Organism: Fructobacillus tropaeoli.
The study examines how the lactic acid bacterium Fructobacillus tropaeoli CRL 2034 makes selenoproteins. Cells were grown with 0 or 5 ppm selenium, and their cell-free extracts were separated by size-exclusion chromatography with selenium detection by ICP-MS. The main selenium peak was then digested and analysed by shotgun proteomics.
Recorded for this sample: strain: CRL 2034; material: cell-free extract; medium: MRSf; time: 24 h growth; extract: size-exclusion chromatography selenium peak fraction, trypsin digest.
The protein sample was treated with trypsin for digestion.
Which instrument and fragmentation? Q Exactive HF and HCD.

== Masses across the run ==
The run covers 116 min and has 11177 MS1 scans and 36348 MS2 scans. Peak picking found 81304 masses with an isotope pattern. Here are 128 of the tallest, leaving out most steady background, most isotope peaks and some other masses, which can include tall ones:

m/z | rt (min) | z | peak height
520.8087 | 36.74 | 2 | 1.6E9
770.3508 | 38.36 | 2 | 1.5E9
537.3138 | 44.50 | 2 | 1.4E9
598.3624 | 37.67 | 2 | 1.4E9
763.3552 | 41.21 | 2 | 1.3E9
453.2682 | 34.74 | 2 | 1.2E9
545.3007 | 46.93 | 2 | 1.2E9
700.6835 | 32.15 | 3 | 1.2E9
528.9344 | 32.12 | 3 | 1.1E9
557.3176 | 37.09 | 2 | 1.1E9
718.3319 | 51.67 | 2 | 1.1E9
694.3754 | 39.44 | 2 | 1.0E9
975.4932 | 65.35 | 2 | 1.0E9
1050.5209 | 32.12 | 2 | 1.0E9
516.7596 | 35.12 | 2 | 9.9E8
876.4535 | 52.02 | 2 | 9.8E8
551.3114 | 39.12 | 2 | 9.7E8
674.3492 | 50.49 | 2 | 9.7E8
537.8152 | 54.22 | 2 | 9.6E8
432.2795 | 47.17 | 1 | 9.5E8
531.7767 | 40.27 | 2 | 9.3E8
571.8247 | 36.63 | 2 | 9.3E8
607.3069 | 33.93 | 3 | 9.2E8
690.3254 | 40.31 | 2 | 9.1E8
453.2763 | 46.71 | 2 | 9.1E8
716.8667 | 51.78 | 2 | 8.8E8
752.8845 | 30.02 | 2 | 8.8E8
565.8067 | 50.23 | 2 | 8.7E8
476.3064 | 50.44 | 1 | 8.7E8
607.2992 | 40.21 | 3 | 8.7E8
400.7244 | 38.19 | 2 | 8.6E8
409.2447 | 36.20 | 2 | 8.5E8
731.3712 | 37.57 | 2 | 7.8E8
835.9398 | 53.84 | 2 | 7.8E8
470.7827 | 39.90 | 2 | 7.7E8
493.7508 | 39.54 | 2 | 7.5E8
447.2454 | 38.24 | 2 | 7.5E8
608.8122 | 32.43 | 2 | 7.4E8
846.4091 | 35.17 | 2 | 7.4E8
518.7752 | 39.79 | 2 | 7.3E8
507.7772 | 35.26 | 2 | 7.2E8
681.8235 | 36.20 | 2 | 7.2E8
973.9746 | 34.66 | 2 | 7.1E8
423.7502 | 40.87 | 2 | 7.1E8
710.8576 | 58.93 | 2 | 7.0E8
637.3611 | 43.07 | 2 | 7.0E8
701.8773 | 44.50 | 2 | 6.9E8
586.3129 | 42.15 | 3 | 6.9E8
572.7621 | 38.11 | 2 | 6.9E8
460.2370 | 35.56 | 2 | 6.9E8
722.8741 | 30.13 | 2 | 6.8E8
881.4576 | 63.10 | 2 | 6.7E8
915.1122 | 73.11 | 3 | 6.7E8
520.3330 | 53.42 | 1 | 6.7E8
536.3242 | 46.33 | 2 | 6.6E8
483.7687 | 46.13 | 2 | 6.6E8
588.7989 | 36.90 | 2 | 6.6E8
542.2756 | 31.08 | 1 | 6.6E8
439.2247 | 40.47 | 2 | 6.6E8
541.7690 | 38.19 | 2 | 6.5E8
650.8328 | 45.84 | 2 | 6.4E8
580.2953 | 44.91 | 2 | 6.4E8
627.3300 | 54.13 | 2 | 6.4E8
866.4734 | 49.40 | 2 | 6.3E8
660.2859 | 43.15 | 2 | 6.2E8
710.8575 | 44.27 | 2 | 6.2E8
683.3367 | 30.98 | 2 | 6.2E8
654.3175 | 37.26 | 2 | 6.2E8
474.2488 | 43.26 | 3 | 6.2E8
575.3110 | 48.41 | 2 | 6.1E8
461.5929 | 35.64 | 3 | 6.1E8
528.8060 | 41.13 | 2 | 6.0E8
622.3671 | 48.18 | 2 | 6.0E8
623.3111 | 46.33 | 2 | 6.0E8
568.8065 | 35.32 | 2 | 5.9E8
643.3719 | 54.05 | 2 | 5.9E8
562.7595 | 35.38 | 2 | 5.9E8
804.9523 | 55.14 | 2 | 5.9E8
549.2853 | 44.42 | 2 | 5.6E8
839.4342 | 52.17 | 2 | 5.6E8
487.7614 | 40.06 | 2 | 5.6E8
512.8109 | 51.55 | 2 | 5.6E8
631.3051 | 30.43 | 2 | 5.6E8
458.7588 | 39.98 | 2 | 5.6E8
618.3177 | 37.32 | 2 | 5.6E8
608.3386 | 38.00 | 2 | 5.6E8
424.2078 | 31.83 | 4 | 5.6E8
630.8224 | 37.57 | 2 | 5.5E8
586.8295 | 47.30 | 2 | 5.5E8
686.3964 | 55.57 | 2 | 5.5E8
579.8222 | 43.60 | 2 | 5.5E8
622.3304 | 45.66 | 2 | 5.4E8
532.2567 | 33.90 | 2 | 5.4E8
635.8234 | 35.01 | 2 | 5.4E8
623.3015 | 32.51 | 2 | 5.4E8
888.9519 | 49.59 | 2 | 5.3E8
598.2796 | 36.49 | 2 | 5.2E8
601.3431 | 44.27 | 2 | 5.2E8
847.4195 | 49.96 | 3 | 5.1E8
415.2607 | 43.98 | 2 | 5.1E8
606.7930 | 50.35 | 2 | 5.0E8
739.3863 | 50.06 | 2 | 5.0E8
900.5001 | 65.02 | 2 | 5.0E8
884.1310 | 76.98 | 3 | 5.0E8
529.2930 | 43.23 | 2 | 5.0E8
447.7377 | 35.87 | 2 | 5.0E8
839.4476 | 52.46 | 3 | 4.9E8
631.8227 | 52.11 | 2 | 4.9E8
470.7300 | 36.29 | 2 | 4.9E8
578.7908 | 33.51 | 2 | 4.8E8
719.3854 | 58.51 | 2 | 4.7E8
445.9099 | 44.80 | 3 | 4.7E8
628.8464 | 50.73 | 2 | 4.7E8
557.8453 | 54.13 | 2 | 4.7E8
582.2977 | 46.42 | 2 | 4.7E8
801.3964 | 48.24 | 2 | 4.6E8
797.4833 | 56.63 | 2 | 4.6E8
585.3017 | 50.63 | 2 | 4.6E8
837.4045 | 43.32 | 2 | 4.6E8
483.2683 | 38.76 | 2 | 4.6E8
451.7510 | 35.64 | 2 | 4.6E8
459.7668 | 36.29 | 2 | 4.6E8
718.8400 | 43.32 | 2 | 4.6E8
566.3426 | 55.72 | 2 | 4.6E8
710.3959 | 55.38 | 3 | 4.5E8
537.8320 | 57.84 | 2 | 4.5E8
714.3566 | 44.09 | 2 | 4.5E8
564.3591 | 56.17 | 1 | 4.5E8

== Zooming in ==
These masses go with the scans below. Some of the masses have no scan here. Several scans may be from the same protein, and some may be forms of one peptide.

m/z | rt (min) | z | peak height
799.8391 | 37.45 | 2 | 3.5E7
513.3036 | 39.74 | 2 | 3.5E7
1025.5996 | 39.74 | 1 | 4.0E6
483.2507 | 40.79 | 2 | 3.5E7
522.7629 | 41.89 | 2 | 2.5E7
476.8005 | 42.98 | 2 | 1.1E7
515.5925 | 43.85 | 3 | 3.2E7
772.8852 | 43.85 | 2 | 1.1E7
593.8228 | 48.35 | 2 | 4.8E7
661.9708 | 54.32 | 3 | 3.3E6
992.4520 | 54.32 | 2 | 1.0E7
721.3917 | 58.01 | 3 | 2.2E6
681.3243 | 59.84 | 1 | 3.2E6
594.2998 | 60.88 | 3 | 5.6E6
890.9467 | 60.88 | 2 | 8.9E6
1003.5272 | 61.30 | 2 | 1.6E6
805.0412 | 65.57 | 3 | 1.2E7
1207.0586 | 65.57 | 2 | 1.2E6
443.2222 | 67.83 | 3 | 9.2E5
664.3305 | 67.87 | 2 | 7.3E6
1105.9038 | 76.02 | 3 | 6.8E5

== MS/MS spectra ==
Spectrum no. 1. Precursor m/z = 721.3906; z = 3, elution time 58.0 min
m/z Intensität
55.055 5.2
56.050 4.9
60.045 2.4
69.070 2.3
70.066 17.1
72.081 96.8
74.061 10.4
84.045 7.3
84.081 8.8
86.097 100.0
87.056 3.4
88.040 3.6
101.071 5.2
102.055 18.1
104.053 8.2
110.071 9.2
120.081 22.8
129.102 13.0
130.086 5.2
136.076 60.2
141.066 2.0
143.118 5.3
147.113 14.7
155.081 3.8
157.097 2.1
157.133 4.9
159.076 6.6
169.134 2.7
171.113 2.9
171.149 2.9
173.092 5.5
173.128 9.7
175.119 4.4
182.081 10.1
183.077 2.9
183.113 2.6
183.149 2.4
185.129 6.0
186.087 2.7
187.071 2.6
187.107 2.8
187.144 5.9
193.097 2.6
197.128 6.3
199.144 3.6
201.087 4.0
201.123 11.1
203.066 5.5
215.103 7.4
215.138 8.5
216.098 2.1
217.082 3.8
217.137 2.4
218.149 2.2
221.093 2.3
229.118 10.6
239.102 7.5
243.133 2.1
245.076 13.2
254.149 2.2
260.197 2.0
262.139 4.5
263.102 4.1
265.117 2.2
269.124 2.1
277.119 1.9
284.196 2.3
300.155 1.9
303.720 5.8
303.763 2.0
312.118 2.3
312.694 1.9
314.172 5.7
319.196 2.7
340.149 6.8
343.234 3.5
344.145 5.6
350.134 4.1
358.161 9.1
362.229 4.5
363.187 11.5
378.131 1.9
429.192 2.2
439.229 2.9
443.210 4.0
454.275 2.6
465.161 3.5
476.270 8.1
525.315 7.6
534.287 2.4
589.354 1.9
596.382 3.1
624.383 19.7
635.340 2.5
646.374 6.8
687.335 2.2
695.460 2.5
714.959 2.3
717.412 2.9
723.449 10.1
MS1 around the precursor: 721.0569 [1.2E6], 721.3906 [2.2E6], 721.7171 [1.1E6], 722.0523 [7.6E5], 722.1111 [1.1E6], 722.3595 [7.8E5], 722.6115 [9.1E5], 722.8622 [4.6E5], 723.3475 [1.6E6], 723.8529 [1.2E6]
Peaks accounted for: [(86.097, "imm L/I"), (72.081, "imm V"), (136.076, "imm Y"), (624.383, "b6"), (102.055, "imm E"), (70.066, "imm P"), (147.113, "y1"), (245.076, "int(DE)"), (129.102, "y1-H2O"), (363.187, "y3"), (74.061, "y1^2"), (723.449, "b7"), (84.081, "imm K-NH3"), (215.138, "int(IT)"), (476.270, "y4"), (525.315, "b5"), (215.103, "int(VD)"), (84.045, "imm E-H2O"), (646.374, "y6"), (159.076, "int(GT)"), (197.128, "int(IT-H2O)"), (185.129, "int(IA)"), (187.144, "int(IT-CO)"), (314.172, "int(VVD)"), (344.145, "int(VDE)"), (173.092, "y3-H2O^2"), (143.118, "int(AV-CO)"), (130.086, "y1-NH3"), (157.133, "int(IA-CO)"), (362.229, "b7^2"), (262.139, "y2"), (350.134, "int(EYG)"), (443.210, "int(VVDE)"), (217.082, "int(TD)"), (199.144, "int(VV)"), (88.040, "imm D"), (465.161, "int(DEYG)"), (596.382, "a6"), (717.412, "y7"), (171.113, "int(AV)"), (171.149, "int(VV-CO)"), (187.107, "int(VD-CO)"), (454.275, "b4"), (193.097, "int(YG-CO)"), (695.460, "a7"), (60.045, "imm S"), (221.093, "int(YG)"), (284.196, "int(IAV)"), (216.098, "int(GGT)"), (141.066, "int(GT-H2O)"), (312.694, "b6^2"), (589.354, "y5")]
Rank 1: RSPIAVVVDEYGGTAGIITDK with an M+1 precursor (almost certain)
From: Transporter (FTRO_0060930, A0A3F3H238)

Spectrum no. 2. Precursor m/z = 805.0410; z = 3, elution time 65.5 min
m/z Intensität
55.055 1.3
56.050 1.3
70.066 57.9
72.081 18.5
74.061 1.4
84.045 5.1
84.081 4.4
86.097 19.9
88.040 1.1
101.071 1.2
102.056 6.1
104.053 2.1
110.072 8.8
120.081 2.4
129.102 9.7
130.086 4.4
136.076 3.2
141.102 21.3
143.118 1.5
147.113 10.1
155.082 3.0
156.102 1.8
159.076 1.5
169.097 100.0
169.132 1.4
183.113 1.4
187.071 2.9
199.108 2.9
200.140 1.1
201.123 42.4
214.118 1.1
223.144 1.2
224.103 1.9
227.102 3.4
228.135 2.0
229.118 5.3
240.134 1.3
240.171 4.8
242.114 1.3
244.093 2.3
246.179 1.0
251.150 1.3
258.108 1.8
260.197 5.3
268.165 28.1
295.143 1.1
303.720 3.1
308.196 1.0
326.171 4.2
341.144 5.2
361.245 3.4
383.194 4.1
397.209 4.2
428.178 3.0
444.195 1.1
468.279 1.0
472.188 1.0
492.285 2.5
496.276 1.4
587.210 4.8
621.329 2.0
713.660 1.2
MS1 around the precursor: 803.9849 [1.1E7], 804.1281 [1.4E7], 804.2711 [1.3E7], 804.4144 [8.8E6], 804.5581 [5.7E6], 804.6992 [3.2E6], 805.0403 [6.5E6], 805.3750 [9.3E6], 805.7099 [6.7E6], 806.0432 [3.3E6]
Peaks accounted for: [(169.097, "int(PA)"), (70.066, "imm P"), (201.123, "a2"), (268.165, "int(PAV)"), (141.102, "int(PA-CO)"), (86.097, "imm L/I"), (72.081, "imm V"), (147.113, "y1"), (129.102, "y1-H2O"), (110.072, "imm H"), (102.056, "imm E"), (260.197, "y2"), (229.118, "b2"), (341.144, "int(PEN)"), (84.045, "imm E-H2O"), (587.210, "int(PENMD)"), (84.081, "imm K-NH3"), (130.086, "y1-NH3"), (397.209, "b4"), (326.171, "b3"), (227.102, "int(PE)"), (361.245, "y3"), (199.108, "int(PE-CO)"), (492.285, "y4"), (244.093, "int(EN)"), (104.053, "imm M"), (621.329, "y5"), (496.276, "b5"), (74.061, "y1^2"), (251.150, "int(LH)"), (88.040, "a1"), (472.188, "int(PENM)"), (468.279, "a5")]
Rank 1: DIPAVPENMDLHDVMDEMTIK (highly likely)
From: Transporter (FTRO_0060930, A0A3F3H238)

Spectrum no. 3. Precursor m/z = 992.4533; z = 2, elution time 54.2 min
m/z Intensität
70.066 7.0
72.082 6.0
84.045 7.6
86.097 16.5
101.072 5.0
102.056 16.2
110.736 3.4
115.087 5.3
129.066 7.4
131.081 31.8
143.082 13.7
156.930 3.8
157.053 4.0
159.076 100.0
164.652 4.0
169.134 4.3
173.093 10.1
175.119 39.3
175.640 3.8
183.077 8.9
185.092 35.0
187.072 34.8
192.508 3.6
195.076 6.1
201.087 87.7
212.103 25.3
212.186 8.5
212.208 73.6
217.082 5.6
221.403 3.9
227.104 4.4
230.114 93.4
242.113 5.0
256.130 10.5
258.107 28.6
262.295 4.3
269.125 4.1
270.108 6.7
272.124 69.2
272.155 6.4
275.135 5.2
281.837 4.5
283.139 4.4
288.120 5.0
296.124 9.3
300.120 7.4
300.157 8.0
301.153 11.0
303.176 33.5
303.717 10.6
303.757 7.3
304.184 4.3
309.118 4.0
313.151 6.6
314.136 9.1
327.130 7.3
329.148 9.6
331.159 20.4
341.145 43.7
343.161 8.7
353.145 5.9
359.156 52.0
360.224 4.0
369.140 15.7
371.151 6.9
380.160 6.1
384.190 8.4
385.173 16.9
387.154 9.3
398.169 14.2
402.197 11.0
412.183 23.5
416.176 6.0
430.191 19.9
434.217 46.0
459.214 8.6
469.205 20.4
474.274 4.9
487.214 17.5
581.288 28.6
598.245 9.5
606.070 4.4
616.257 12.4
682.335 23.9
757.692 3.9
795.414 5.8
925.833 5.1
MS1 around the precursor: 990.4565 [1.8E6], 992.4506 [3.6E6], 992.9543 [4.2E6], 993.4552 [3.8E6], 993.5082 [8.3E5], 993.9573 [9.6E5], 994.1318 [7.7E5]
Peaks accounted for: [(159.076, "b2"), (230.114, "b3"), (201.087, "int(AE)"), (272.124, "int(AAE)"), (359.156, "b4"), (434.217, "y3"), (341.145, "b4-H2O"), (175.119, "y1"), (187.072, "int(GE)"), (303.176, "y2"), (131.081, "a2"), (258.107, "int(EAG)"), (581.288, "y4"), (212.103, "b3-H2O"), (682.335, "y5"), (412.183, "b5-H2O"), (469.205, "b6-H2O"), (331.159, "a4"), (430.191, "b5"), (487.214, "b6"), (86.097, "imm L/I"), (102.056, "imm E"), (143.082, "int(AA)"), (616.257, "b7"), (402.197, "a5"), (173.093, "int(AE-CO)"), (329.148, "int(AEAG)"), (598.245, "b7-H2O"), (183.077, "int(AE-H2O)"), (343.161, "int(AAEA)"), (300.157, "int(GEL)"), (84.045, "imm E-H2O"), (129.066, "int(AG)"), (795.414, "y6"), (217.082, "int(DT)"), (115.087, "int(AA-CO)"), (101.072, "imm Q")]
Rank 1: SAAEAGELDTEDLTFMQR (almost certain)
From: Transporter (FTRO_0060930, A0A3F3H238)

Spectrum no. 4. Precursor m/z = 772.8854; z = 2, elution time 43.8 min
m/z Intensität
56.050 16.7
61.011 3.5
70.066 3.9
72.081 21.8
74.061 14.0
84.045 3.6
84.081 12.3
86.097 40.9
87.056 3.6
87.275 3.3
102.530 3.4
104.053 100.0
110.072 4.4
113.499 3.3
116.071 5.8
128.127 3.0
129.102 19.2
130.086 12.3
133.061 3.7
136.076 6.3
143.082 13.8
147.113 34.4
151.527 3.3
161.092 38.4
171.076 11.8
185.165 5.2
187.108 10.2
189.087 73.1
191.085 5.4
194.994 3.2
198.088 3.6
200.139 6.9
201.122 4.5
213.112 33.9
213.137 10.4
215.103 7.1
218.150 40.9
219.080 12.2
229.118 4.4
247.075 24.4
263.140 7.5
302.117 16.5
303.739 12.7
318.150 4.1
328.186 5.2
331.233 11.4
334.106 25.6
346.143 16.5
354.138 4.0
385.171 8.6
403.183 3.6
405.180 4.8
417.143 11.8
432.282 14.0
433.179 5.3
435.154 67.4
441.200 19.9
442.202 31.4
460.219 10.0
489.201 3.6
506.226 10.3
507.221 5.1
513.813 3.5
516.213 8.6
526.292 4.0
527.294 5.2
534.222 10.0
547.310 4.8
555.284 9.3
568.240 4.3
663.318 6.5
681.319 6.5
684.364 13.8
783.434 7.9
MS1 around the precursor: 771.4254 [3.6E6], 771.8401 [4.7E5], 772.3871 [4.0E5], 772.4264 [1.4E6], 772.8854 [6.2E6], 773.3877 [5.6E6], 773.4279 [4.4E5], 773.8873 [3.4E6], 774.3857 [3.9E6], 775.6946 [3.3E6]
Peaks accounted for: [(104.053, "imm M"), (189.087, "b2"), (435.154, "b4"), (218.150, "y2"), (86.097, "imm L/I"), (161.092, "a2"), (147.113, "y1"), (334.106, "int(SMD)"), (247.075, "int(MD)"), (72.081, "imm V"), (129.102, "y1-H2O"), (302.117, "b3-H2O"), (346.143, "int(MDV)"), (432.282, "y4"), (74.061, "a1"), (684.364, "y6"), (84.081, "imm K-NH3"), (130.086, "y1-NH3"), (219.080, "int(SM)"), (171.076, "b2-H2O"), (417.143, "b4-H2O"), (331.233, "y3"), (506.226, "a5"), (187.108, "int(DV-CO)"), (534.222, "b5"), (516.213, "b5-H2O"), (783.434, "y7"), (215.103, "int(DV)"), (200.139, "y2-H2O"), (191.085, "int(SM-CO)"), (328.186, "int(DVI)"), (547.310, "y5"), (201.122, "y2-NH3"), (229.118, "int(ID)"), (110.072, "imm H"), (354.138, "int(HDT)")]
Rank 1: TSMDVIDVHDTIAK (almost certain)
From: Transporter (FTRO_0060930, A0A3F3H238)

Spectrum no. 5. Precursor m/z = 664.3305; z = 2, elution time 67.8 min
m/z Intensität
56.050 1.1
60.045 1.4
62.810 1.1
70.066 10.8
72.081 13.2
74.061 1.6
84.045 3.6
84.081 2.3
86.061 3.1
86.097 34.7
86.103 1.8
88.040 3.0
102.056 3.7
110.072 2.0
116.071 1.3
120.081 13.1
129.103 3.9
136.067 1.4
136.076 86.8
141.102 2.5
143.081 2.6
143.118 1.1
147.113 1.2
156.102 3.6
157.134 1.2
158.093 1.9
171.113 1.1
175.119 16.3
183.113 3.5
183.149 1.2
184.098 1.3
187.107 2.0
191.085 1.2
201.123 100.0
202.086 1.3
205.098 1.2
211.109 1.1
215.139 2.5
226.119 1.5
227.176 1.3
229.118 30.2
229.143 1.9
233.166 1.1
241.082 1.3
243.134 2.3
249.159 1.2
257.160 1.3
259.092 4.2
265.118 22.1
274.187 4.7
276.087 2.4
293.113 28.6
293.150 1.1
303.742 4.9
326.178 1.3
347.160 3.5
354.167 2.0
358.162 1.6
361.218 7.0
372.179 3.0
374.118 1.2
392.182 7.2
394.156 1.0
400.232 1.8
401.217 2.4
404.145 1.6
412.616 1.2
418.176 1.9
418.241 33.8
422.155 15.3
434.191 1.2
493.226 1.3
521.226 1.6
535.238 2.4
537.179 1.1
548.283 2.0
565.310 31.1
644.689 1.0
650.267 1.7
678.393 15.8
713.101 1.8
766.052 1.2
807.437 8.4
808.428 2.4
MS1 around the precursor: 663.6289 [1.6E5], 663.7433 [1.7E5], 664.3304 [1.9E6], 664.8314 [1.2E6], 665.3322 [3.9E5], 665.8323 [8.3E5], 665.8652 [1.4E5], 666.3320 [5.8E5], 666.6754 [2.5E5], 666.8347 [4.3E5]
Peaks accounted for: [(201.123, "a2"), (136.076, "imm Y"), (86.097, "imm L/I"), (418.241, "y4"), (565.310, "y5"), (229.118, "b2"), (293.113, "int(YE)"), (265.118, "int(YE-CO)"), (175.119, "y1"), (678.393, "y6"), (422.155, "int(YEE)"), (72.081, "imm V"), (120.081, "imm F"), (807.437, "y7"), (392.182, "b3"), (361.218, "y3"), (274.187, "y2"), (259.092, "int(EE)"), (102.056, "imm E"), (84.045, "imm E-H2O"), (88.040, "a1"), (372.179, "int(EEL)"), (215.139, "int(EL-CO)"), (535.238, "int(IYEE)"), (401.217, "y4-NH3"), (243.134, "int(EL)"), (187.107, "int(SV)"), (548.283, "y5-NH3"), (354.167, "int(EEL-H2O)"), (158.093, "y1-NH3"), (400.232, "y4-H2O"), (650.267, "b5"), (404.145, "int(YEE-H2O)"), (521.226, "b4"), (60.045, "imm S"), (241.082, "int(EE-H2O)"), (493.226, "a4"), (257.160, "y2-NH3"), (205.098, "int(FG)"), (211.109, "b2-H2O")]
Rank 1: DIYEELFGSVR (almost certain)
From: Transporter (FTRO_0060930, A0A3F3H238)

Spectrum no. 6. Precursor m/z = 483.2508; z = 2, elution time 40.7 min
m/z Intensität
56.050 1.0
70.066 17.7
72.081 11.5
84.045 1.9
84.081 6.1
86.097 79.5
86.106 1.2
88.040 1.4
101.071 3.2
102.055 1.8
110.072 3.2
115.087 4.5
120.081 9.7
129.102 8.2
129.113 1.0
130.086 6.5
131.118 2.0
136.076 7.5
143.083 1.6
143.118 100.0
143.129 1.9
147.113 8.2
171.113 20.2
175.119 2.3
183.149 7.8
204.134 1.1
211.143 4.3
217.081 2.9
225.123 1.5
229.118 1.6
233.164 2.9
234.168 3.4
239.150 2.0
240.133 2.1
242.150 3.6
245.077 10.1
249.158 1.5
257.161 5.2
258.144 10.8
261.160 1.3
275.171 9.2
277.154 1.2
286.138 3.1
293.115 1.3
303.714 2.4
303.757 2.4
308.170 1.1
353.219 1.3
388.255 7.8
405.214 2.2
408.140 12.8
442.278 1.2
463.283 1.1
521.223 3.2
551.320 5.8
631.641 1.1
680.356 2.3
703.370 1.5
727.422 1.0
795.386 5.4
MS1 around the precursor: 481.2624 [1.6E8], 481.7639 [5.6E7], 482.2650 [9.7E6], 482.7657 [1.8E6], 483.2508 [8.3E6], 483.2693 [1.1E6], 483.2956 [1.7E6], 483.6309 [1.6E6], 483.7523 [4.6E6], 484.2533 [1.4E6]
Peaks accounted for: [(143.118, "a2"), (86.097, "imm L/I"), (171.113, "b2"), (408.140, "int(DEY)"), (258.144, "a3"), (245.077, "int(DE)"), (275.171, "y2"), (129.102, "y1-H2O"), (147.113, "y1"), (388.255, "y3"), (136.076, "imm Y"), (130.086, "y1-NH3"), (84.081, "imm K-NH3"), (551.320, "y4"), (795.386, "y6"), (257.161, "y2-H2O"), (242.150, "int(LQ)"), (101.071, "imm Q"), (521.223, "int(LDEY)"), (286.138, "b3"), (217.081, "int(DE-CO)"), (680.356, "y5"), (405.214, "int(YLQ)"), (84.045, "imm E-H2O"), (102.055, "imm E"), (229.118, "int(LD)"), (249.158, "int(YL-CO)"), (88.040, "imm D"), (293.115, "int(EY)"), (277.154, "int(YL)")]
Rank 1: GLDEYLQK (almost certain)
From: Transporter (FTRO_0060930, A0A3F3H238)

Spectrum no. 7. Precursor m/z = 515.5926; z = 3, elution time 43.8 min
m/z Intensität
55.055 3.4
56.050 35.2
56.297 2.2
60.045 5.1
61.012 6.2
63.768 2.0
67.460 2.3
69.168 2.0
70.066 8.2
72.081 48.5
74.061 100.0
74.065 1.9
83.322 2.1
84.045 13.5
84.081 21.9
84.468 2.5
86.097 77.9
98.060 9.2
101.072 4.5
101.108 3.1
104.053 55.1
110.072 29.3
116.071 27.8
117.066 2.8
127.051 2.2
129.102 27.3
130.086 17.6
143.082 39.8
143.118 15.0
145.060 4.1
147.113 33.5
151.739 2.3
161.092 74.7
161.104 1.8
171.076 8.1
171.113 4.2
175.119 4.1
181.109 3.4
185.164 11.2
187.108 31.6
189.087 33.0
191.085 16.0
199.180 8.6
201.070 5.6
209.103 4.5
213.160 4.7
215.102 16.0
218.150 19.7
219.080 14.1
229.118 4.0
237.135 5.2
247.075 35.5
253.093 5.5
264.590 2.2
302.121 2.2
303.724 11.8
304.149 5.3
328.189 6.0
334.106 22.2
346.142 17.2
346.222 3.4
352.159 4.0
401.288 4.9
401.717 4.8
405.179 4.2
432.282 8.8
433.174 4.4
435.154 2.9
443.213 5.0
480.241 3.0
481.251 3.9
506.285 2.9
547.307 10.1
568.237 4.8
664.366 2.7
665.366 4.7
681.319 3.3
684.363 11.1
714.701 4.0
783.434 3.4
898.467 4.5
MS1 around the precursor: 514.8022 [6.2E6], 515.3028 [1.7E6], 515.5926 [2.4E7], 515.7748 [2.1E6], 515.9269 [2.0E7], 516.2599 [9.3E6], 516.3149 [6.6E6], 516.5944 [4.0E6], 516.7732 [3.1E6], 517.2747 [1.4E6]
Same neutral mass as scan 4, in a different charge state and at about the same time. The peaks in common include that scan's b2, b4, y1, y2, y4, y5, y6 and y7.
Peaks accounted for: [(74.061, "y1^2"), (86.097, "imm L/I"), (161.092, "a2"), (104.053, "imm M"), (72.081, "imm V"), (247.075, "int(MD)"), (147.113, "y1"), (189.087, "b2"), (187.108, "int(DV-CO)"), (110.072, "imm H"), (129.102, "y1-H2O"), (334.106, "int(SMD)"), (84.081, "imm K-NH3"), (218.150, "y2"), (130.086, "y1-NH3"), (346.142, "int(MDV)"), (191.085, "int(SM-CO)"), (215.102, "int(DV)"), (219.080, "int(SM)"), (185.164, "int(VI-CO)"), (684.363, "y6"), (547.307, "y5"), (432.282, "y4"), (171.076, "b2-H2O"), (328.189, "int(DVI)"), (201.070, "int(SM-H2O)"), (253.093, "int(HD)"), (237.135, "int(VH)"), (60.045, "imm S"), (443.213, "int(DVID)"), (213.160, "int(VI)"), (898.467, "y8"), (433.174, "int(SMDV)"), (229.118, "int(ID)"), (352.159, "int(DVH)"), (783.434, "y7"), (101.108, "imm K"), (435.154, "b4"), (302.121, "b3-H2O")]
Rank 1: TSMDVIDVHDTIAK (almost certain)
From: Transporter (FTRO_0060930, A0A3F3H238)

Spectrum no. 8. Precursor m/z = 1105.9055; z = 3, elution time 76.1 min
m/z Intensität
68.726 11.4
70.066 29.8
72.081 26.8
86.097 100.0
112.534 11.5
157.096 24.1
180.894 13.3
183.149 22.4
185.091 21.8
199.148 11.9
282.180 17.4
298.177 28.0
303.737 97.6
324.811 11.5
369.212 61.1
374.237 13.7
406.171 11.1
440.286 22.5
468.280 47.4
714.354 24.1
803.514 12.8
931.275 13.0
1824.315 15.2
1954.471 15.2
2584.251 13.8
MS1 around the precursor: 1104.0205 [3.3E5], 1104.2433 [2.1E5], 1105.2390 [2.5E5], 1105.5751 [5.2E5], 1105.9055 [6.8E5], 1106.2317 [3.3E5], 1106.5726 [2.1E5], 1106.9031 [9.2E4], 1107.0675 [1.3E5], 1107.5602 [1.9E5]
Peaks accounted for: [(86.097, "imm L/I"), (369.212, "b4"), (468.280, "b5"), (70.066, "imm P"), (298.177, "b3"), (72.081, "imm V"), (157.096, "a2"), (440.286, "a5"), (185.091, "b2"), (282.180, "int(PIA)")]
Rank 1: SPIAVVVDEYGGTAGIITDKDIYEELFGSVR with an M+2 precursor (about even)
From: Transporter (FTRO_0060930, A0A3F3H238), if the peptide is right

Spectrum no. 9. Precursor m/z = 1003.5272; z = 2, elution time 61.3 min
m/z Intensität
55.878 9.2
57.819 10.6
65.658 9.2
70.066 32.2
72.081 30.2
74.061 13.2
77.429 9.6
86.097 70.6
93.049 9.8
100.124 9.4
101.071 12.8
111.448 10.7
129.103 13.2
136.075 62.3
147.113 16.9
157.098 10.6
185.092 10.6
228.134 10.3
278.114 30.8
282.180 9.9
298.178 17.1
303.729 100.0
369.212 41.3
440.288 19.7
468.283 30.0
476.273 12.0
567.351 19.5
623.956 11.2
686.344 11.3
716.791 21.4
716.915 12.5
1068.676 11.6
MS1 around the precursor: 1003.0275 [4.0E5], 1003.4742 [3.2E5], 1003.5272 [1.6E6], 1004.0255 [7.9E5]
Peaks accounted for: [(86.097, "imm L/I"), (136.075, "imm Y"), (369.212, "b4"), (70.066, "imm P"), (278.114, "int(YGG)"), (72.081, "imm V"), (468.283, "b5"), (440.288, "a5"), (567.351, "b6"), (298.178, "b3"), (147.113, "y1"), (129.103, "y1-H2O"), (74.061, "imm T"), (476.273, "y4"), (157.098, "a2"), (185.092, "b2"), (282.180, "int(PIA)")]
Rank 1: SPIAVVVDEYGGTAGIITDK with an M+1 precursor (highly likely)
From: Transporter (FTRO_0060930, A0A3F3H238)

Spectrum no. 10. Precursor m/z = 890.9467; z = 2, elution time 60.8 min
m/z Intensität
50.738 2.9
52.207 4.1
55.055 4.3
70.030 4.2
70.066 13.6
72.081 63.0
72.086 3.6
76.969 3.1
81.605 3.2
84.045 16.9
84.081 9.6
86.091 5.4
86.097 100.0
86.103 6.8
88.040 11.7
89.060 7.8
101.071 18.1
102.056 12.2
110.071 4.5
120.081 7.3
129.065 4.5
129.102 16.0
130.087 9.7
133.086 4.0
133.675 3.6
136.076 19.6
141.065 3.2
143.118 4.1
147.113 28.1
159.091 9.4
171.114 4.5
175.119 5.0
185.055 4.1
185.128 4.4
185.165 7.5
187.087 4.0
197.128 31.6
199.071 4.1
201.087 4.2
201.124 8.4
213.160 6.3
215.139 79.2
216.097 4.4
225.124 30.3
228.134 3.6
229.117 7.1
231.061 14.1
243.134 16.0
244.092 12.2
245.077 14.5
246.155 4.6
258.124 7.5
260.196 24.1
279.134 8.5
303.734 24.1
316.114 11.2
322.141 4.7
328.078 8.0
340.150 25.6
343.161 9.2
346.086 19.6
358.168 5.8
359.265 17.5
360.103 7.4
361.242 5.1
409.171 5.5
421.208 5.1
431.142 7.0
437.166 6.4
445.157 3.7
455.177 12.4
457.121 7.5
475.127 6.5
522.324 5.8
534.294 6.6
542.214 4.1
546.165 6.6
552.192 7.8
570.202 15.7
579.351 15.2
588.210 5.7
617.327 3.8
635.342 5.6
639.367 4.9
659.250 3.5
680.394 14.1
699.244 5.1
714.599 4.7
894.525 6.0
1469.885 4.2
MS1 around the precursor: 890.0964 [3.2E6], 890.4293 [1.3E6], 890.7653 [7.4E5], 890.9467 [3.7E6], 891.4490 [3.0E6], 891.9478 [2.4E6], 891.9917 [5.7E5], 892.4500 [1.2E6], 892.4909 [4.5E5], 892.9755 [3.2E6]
Peaks accounted for: [(86.097, "imm L/I"), (215.139, "a2"), (72.081, "imm V"), (225.124, "b2-H2O"), (147.113, "y1"), (340.150, "b3-H2O"), (260.196, "y2"), (346.086, "int(DDD)"), (136.076, "imm Y"), (359.265, "y3"), (84.045, "imm E-H2O"), (129.102, "y1-H2O"), (243.134, "b2"), (570.202, "b5-H2O"), (579.351, "y5"), (245.077, "int(DE)"), (231.061, "int(DD)"), (680.394, "y6"), (455.177, "b4-H2O"), (102.056, "a1"), (88.040, "imm D"), (316.114, "int(DEA)"), (130.087, "y1-NH3"), (84.081, "imm K-NH3"), (201.124, "int(VT)"), (185.165, "int(VL-CO)"), (360.103, "int(DDE)"), (229.117, "int(LD)"), (431.142, "int(DDEA)"), (475.127, "int(DDDE)"), (213.160, "int(VL)"), (894.525, "y8"), (522.324, "y4"), (588.210, "b5"), (421.208, "int(TGYV)"), (699.244, "b6-H2O"), (322.141, "int(TGY)"), (171.114, "int(AV)"), (201.087, "int(EA)"), (143.118, "int(AV-CO)")]
Rank 1: ELDDDEAVTLTGYVLK (almost certain)
From: Transporter (FTRO_0060930, A0A3F3H238)

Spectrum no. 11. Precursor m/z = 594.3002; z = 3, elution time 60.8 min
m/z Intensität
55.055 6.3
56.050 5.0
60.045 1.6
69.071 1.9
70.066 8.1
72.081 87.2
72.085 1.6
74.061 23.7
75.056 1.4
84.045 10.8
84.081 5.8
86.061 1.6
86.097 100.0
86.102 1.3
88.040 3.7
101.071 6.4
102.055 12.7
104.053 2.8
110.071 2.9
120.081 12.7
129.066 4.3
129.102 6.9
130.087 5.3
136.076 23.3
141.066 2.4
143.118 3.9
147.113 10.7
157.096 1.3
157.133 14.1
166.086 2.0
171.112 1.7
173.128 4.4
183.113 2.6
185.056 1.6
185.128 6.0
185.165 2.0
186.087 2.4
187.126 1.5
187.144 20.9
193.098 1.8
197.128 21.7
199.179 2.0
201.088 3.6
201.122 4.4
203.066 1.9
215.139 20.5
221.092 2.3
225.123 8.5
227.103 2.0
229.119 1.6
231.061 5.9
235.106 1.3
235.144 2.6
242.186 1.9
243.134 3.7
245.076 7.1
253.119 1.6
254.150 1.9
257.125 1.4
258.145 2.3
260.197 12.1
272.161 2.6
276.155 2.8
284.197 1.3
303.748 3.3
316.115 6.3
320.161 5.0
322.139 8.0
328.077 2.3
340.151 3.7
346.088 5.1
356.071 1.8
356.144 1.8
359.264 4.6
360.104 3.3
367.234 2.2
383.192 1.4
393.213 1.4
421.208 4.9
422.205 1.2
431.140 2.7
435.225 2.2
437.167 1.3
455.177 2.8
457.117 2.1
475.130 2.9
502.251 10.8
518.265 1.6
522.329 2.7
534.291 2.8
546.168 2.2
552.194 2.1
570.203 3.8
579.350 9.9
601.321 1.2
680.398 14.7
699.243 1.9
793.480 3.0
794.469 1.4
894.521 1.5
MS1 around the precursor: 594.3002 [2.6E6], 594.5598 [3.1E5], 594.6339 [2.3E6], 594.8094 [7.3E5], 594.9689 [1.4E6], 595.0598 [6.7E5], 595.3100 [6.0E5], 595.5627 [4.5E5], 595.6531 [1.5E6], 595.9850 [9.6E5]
The same neutral mass as scan 10, in a different charge state and at about the same time. Recurring here: scan 10's b2, y1, y2, y3, y4, y5, y6 and y8.
Peaks accounted for: [(86.097, "imm L/I"), (72.081, "imm V"), (74.061, "y1^2"), (136.076, "imm Y"), (215.139, "a2"), (680.398, "y6"), (102.055, "a1"), (260.197, "y2"), (84.045, "imm E-H2O"), (147.113, "y1"), (579.350, "y5"), (225.123, "b2-H2O"), (322.139, "int(TGY)"), (245.076, "int(DE)"), (129.102, "y1-H2O"), (316.115, "int(DEA)"), (231.061, "int(DD)"), (84.081, "imm K-NH3"), (130.087, "y1-NH3"), (346.088, "int(DDD)"), (320.161, "int(GYV)"), (421.208, "int(TGYV)"), (359.264, "y3"), (173.128, "int(VT-CO)"), (201.122, "int(VT)"), (143.118, "int(AV-CO)"), (570.203, "b5-H2O"), (243.134, "b2"), (340.151, "b3-H2O"), (88.040, "imm D"), (201.088, "int(EA)"), (360.104, "int(DDE)"), (793.480, "y7"), (475.130, "int(DDDE)"), (455.177, "b4-H2O"), (522.329, "y4"), (431.140, "int(DDEA)"), (183.113, "int(VT-H2O)"), (272.161, "int(AVT)"), (221.092, "int(GY)"), (435.225, "int(LTGY)"), (242.186, "y2-H2O"), (254.150, "int(AVT-H2O)"), (699.243, "b6-H2O"), (203.066, "int(DD-CO)"), (193.098, "int(GY-CO)"), (171.112, "int(AV)"), (229.119, "int(LD)"), (894.521, "y8")]
Rank 1: ELDDDEAVTLTGYVLK (almost certain)
From: Transporter (FTRO_0060930, A0A3F3H238)

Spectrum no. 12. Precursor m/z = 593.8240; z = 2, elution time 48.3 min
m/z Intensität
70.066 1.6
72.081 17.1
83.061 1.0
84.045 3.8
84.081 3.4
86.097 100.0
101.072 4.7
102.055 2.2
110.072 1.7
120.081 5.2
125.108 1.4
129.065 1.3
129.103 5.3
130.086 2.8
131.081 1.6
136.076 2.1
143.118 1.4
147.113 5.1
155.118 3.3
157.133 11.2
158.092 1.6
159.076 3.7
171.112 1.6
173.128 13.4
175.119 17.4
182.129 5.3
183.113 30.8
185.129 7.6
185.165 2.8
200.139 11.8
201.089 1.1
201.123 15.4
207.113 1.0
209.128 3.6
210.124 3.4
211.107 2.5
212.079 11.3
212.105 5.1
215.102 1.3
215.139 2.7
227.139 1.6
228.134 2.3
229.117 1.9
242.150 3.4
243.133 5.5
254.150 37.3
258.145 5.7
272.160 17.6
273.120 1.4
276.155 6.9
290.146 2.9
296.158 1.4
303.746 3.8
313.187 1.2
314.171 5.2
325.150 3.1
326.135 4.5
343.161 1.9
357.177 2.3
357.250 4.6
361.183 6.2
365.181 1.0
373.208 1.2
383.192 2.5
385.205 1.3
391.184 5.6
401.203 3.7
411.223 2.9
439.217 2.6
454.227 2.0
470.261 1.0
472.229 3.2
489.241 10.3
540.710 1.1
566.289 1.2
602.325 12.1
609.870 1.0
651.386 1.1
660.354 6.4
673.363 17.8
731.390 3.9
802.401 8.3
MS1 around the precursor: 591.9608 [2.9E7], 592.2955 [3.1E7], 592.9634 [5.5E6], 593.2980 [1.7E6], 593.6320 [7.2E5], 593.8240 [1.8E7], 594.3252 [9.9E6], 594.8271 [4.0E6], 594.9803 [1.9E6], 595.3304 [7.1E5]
Peaks accounted for: [(86.097, "imm L/I"), (254.150, "b3-H2O"), (183.113, "b2-H2O"), (673.363, "y6"), (272.160, "b3"), (175.119, "y1"), (201.123, "b2"), (173.128, "a2"), (602.325, "y5"), (157.133, "int(AL-CO)"), (489.241, "y4"), (802.401, "y7"), (185.129, "int(AL)"), (361.183, "y3"), (243.133, "int(LE)"), (314.171, "int(ALE)"), (101.072, "imm Q"), (84.045, "imm E-H2O"), (401.203, "int(SALE)"), (159.076, "int(SA)"), (242.150, "int(LQ)"), (290.146, "y2"), (215.139, "int(LE-CO)"), (102.055, "imm E"), (131.081, "int(SA-CO)"), (158.092, "y1-NH3"), (296.158, "int(ALE-H2O)"), (273.120, "y2-NH3"), (385.205, "int(ALEA)"), (313.187, "int(ALQ)")]
Rank 1: LSALEALQADR (almost certain)
From: Transporter (FTRO_0060930, A0A3F3H238)

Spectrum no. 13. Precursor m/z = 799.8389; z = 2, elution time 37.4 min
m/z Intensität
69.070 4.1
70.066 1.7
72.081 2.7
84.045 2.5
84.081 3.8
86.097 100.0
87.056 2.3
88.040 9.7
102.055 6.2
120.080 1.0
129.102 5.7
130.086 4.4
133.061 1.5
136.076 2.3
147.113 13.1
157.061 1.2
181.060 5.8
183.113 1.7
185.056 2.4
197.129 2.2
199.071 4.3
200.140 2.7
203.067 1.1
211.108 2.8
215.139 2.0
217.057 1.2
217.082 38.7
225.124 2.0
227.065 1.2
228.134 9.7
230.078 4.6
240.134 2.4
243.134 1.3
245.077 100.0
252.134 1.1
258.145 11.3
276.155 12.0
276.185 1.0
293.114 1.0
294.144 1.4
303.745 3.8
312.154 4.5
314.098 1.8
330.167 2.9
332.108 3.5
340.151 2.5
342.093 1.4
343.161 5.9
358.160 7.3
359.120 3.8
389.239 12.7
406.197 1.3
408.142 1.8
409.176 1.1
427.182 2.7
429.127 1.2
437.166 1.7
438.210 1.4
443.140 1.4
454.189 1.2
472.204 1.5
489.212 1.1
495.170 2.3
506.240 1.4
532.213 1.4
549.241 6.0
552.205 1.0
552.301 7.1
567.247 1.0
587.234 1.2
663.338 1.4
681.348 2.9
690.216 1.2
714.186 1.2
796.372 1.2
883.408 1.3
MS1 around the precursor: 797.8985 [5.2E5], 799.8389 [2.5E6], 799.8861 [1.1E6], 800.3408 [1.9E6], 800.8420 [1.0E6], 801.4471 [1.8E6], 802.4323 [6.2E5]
Peaks accounted for: [(86.097, "imm L/I"), (245.077, "b2"), (217.082, "a2"), (147.113, "y1"), (389.239, "y3"), (276.155, "y2"), (258.145, "y2-H2O"), (88.040, "a1"), (228.134, "int(IN)"), (358.160, "b3"), (552.301, "y4"), (102.055, "imm E"), (343.161, "int(IND)"), (129.102, "y1-H2O"), (230.078, "int(ND)"), (130.086, "y1-NH3"), (359.120, "int(NDE)"), (84.081, "imm K-NH3"), (332.108, "int(DES)"), (681.348, "y5"), (330.167, "a3"), (200.140, "int(IN-CO)"), (340.151, "b3-H2O"), (84.045, "imm E-H2O"), (185.056, "int(SD-H2O)"), (87.056, "imm N"), (136.076, "imm Y"), (495.170, "int(SDEY)"), (215.139, "int(EI-CO)"), (225.124, "int(EI-H2O)"), (408.142, "int(DEY)"), (314.098, "int(DES-H2O)"), (472.204, "b4"), (663.338, "y5-H2O"), (243.134, "int(EI)"), (883.408, "y7"), (406.197, "int(EYI)"), (587.234, "b5"), (796.372, "y6"), (227.065, "b2-H2O"), (454.189, "b4-H2O"), (203.067, "int(SD)"), (293.114, "int(EY)")]
Rank 1: DEINDESDEYIEK (almost certain)
From: Transporter (FTRO_0060930, A0A3F3H238)

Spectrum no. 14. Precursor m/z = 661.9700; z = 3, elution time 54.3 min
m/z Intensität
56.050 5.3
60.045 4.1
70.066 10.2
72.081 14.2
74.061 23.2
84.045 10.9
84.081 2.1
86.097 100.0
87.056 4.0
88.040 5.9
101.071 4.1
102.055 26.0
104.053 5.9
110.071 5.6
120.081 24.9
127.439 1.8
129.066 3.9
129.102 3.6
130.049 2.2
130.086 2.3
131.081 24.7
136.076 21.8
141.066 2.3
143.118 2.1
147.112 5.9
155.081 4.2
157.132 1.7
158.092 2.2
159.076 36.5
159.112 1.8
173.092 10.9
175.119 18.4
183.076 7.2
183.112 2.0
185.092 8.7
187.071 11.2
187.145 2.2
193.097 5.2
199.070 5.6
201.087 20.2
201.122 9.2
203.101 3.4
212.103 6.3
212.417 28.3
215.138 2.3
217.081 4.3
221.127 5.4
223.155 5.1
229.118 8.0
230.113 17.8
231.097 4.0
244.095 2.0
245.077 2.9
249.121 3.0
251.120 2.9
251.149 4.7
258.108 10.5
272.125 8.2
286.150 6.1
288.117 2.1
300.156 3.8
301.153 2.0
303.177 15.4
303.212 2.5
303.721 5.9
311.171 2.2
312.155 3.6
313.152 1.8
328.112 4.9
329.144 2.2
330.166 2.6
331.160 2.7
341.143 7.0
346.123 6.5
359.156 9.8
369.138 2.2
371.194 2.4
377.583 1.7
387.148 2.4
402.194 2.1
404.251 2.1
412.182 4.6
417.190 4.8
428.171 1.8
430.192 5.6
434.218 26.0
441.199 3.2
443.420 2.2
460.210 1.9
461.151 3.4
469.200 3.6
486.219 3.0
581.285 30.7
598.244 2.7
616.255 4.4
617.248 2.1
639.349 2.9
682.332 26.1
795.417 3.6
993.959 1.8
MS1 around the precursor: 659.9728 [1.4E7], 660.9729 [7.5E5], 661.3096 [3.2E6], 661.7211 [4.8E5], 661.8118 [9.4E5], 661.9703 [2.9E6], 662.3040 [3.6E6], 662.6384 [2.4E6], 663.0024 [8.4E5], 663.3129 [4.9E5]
Same neutral mass as scan 3, in a different charge state and at about the same time. Shared peaks include that scan's b5, b7, y1, y2, y3, y4, y5 and y6.
Peaks accounted for: [(86.097, "imm L/I"), (159.076, "b2"), (581.285, "y4"), (682.332, "y5"), (102.055, "imm E"), (434.218, "y3"), (120.081, "imm F"), (131.081, "a2"), (74.061, "imm T"), (201.087, "int(AE)"), (175.119, "y1"), (230.113, "b3"), (303.177, "y2"), (187.071, "int(GE)"), (173.092, "int(AE-CO)"), (84.045, "imm E-H2O"), (258.108, "int(EAG)"), (359.156, "b4"), (201.122, "int(LD-CO)"), (272.125, "int(AAE)"), (229.118, "int(LD)"), (183.076, "int(AE-H2O)"), (341.143, "b4-H2O"), (346.123, "int(DTE)"), (212.103, "b3-H2O"), (286.150, "y2-NH3"), (88.040, "imm D"), (104.053, "imm M"), (430.192, "b5"), (199.070, "int(DT-H2O)"), (221.127, "int(TF-CO)"), (328.112, "int(DTE-H2O)"), (417.190, "y3-NH3"), (412.182, "b5-H2O"), (616.255, "b7"), (217.081, "int(DT)"), (101.071, "imm Q"), (60.045, "a1"), (231.097, "int(TE)"), (129.066, "int(AG)"), (300.156, "int(GEL)"), (469.200, "b6-H2O"), (795.417, "y6"), (312.155, "int(LDT-H2O)"), (203.101, "int(TE-CO)"), (461.151, "int(DTED)"), (249.121, "int(TF)"), (245.077, "int(ED)"), (598.244, "b7-H2O"), (331.160, "a4"), (330.166, "int(LDT)"), (371.194, "int(AGEL)"), (387.148, "int(EAGE)"), (215.138, "int(LT)"), (141.066, "b2-H2O"), (158.092, "y1-NH3"), (187.145, "int(LT-CO)"), (329.144, "int(AEAG)"), (402.194, "a5")]
Rank 1: SAAEAGELDTEDLTFMQR (almost certain)
From: Transporter (FTRO_0060930, A0A3F3H238)

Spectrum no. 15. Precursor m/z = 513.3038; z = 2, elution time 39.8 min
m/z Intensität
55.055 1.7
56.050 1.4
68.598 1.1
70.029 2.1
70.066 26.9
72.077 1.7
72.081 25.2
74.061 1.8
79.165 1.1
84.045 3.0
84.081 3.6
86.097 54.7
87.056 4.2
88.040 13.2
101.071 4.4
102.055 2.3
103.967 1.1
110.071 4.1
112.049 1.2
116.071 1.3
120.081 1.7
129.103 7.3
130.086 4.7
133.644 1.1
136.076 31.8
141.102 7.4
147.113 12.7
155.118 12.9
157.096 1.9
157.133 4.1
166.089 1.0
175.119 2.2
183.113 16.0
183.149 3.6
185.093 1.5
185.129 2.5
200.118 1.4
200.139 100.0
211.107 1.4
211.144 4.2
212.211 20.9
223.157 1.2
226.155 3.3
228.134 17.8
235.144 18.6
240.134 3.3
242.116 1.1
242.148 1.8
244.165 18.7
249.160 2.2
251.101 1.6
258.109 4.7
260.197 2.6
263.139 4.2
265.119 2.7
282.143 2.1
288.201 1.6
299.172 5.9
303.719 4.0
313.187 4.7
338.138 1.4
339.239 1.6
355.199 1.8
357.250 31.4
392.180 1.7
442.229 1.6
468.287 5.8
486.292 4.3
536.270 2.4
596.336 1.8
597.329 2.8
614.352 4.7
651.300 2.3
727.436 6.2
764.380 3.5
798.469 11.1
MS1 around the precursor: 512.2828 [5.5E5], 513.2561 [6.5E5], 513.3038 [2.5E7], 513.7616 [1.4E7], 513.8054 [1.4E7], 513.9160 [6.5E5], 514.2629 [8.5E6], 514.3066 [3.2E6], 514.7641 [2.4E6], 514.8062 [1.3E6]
Peaks accounted for: [(200.139, "a2"), (86.097, "imm L/I"), (357.250, "y3"), (70.066, "imm P"), (228.134, "b2"), (147.113, "y1"), (798.469, "y7"), (129.103, "y1-H2O"), (727.436, "y6"), (299.172, "b3"), (130.086, "y1-NH3"), (258.109, "int(QE)"), (313.187, "int(AIQ)"), (614.352, "y5"), (101.071, "imm Q"), (486.292, "y4"), (87.056, "a1"), (211.144, "int(PI)"), (157.133, "int(IA-CO)"), (84.081, "imm K-NH3"), (183.149, "int(PI-CO)"), (84.045, "imm E-H2O"), (597.329, "y5-NH3"), (260.197, "y2"), (185.129, "int(IA)"), (102.055, "imm E"), (282.143, "b3-NH3"), (596.336, "y5-H2O"), (242.148, "int(IQ)"), (442.229, "int(AIQE)"), (339.239, "y3-H2O"), (211.107, "b2-NH3")]
Rank 1: NIAIQEPIK (almost certain)
From: Transporter (FTRO_0060930, A0A3F3H238)

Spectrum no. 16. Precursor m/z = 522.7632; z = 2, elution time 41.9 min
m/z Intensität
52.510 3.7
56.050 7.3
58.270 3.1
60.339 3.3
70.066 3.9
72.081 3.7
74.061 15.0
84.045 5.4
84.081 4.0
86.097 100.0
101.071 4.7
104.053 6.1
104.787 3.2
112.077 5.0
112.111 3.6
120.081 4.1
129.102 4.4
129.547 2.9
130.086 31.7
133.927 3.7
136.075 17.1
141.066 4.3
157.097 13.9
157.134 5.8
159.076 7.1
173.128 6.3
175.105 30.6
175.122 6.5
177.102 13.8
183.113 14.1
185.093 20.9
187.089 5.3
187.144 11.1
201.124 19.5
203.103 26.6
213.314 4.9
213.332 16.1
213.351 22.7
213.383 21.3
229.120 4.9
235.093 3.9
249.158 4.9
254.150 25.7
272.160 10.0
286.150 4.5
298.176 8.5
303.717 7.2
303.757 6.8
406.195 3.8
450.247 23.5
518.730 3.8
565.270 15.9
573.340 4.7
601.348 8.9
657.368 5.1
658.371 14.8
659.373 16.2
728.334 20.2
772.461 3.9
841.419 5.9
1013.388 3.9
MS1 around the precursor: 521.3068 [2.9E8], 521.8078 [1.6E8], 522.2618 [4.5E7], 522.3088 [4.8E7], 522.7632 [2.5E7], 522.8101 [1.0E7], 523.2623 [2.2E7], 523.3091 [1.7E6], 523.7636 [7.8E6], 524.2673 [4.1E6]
Peaks accounted for: [(86.097, "imm L/I"), (175.105, "a2"), (203.103, "b2"), (450.247, "y3"), (185.093, "b2-H2O"), (728.334, "y5"), (136.075, "imm Y"), (565.270, "y4"), (74.061, "a1"), (298.176, "b3-H2O"), (175.122, "y1"), (841.419, "y6"), (84.045, "imm Q-NH3"), (101.071, "imm Q"), (286.150, "y2-NH3"), (120.081, "imm F")]
Rank 1: TTLYDFQR with an M+1 precursor (almost certain)
From: Transporter (FTRO_0060930, A0A3F3H238)

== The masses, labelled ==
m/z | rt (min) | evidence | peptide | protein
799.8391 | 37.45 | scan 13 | DEINDESDEYIEK | Transporter (A0A3F3H238)
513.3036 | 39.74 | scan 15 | NIAIQEPIK | Transporter (A0A3F3H238)
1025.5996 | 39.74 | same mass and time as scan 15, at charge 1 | NIAIQEPIK | Transporter (A0A3F3H238)
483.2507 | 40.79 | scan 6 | GLDEYLQK | Transporter (A0A3F3H238)
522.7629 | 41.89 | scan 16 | TTLYDFQR with an M+1 precursor | Transporter (A0A3F3H238)
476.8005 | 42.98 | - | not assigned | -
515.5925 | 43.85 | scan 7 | TSMDVIDVHDTIAK | Transporter (A0A3F3H238)
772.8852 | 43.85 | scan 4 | TSMDVIDVHDTIAK | Transporter (A0A3F3H238)
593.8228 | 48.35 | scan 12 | LSALEALQADR | Transporter (A0A3F3H238)
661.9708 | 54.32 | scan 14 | SAAEAGELDTEDLTFMQR | Transporter (A0A3F3H238)
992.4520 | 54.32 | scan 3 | SAAEAGELDTEDLTFMQR | Transporter (A0A3F3H238)
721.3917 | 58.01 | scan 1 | RSPIAVVVDEYGGTAGIITDK with an M+1 precursor | Transporter (A0A3F3H238)
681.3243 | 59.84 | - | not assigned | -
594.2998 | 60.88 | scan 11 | ELDDDEAVTLTGYVLK | Transporter (A0A3F3H238)
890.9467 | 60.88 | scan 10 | ELDDDEAVTLTGYVLK | Transporter (A0A3F3H238)
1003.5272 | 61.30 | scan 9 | SPIAVVVDEYGGTAGIITDK with an M+1 precursor | Transporter (A0A3F3H238)
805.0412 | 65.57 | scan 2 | DIPAVPENMDLHDVMDEMTIK | Transporter (A0A3F3H238)
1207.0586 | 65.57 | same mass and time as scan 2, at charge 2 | DIPAVPENMDLHDVMDEMTIK | Transporter (A0A3F3H238)
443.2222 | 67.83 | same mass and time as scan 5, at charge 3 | DIYEELFGSVR | Transporter (A0A3F3H238)
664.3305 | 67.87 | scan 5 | DIYEELFGSVR | Transporter (A0A3F3H238)
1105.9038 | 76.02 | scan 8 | SPIAVVVDEYGGTAGIITDKDIYEELFGSVR with an M+2 precursor (uncertain) | Transporter (A0A3F3H238), if the peptide is right

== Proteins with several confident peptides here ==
- Scans 1, 2, 3, 4, 5, 6, 7, 9, 10, 11, 12, 13, 14, 15 and 16: 12 peptides of Transporter (FTRO_0060930, A0A3F3H238). These scans cover residues 36-46, 130-138, 194-211, 228-249, 292-357, 369-376 and 384-399 of its 481 residues. Scan 8 may belong here too.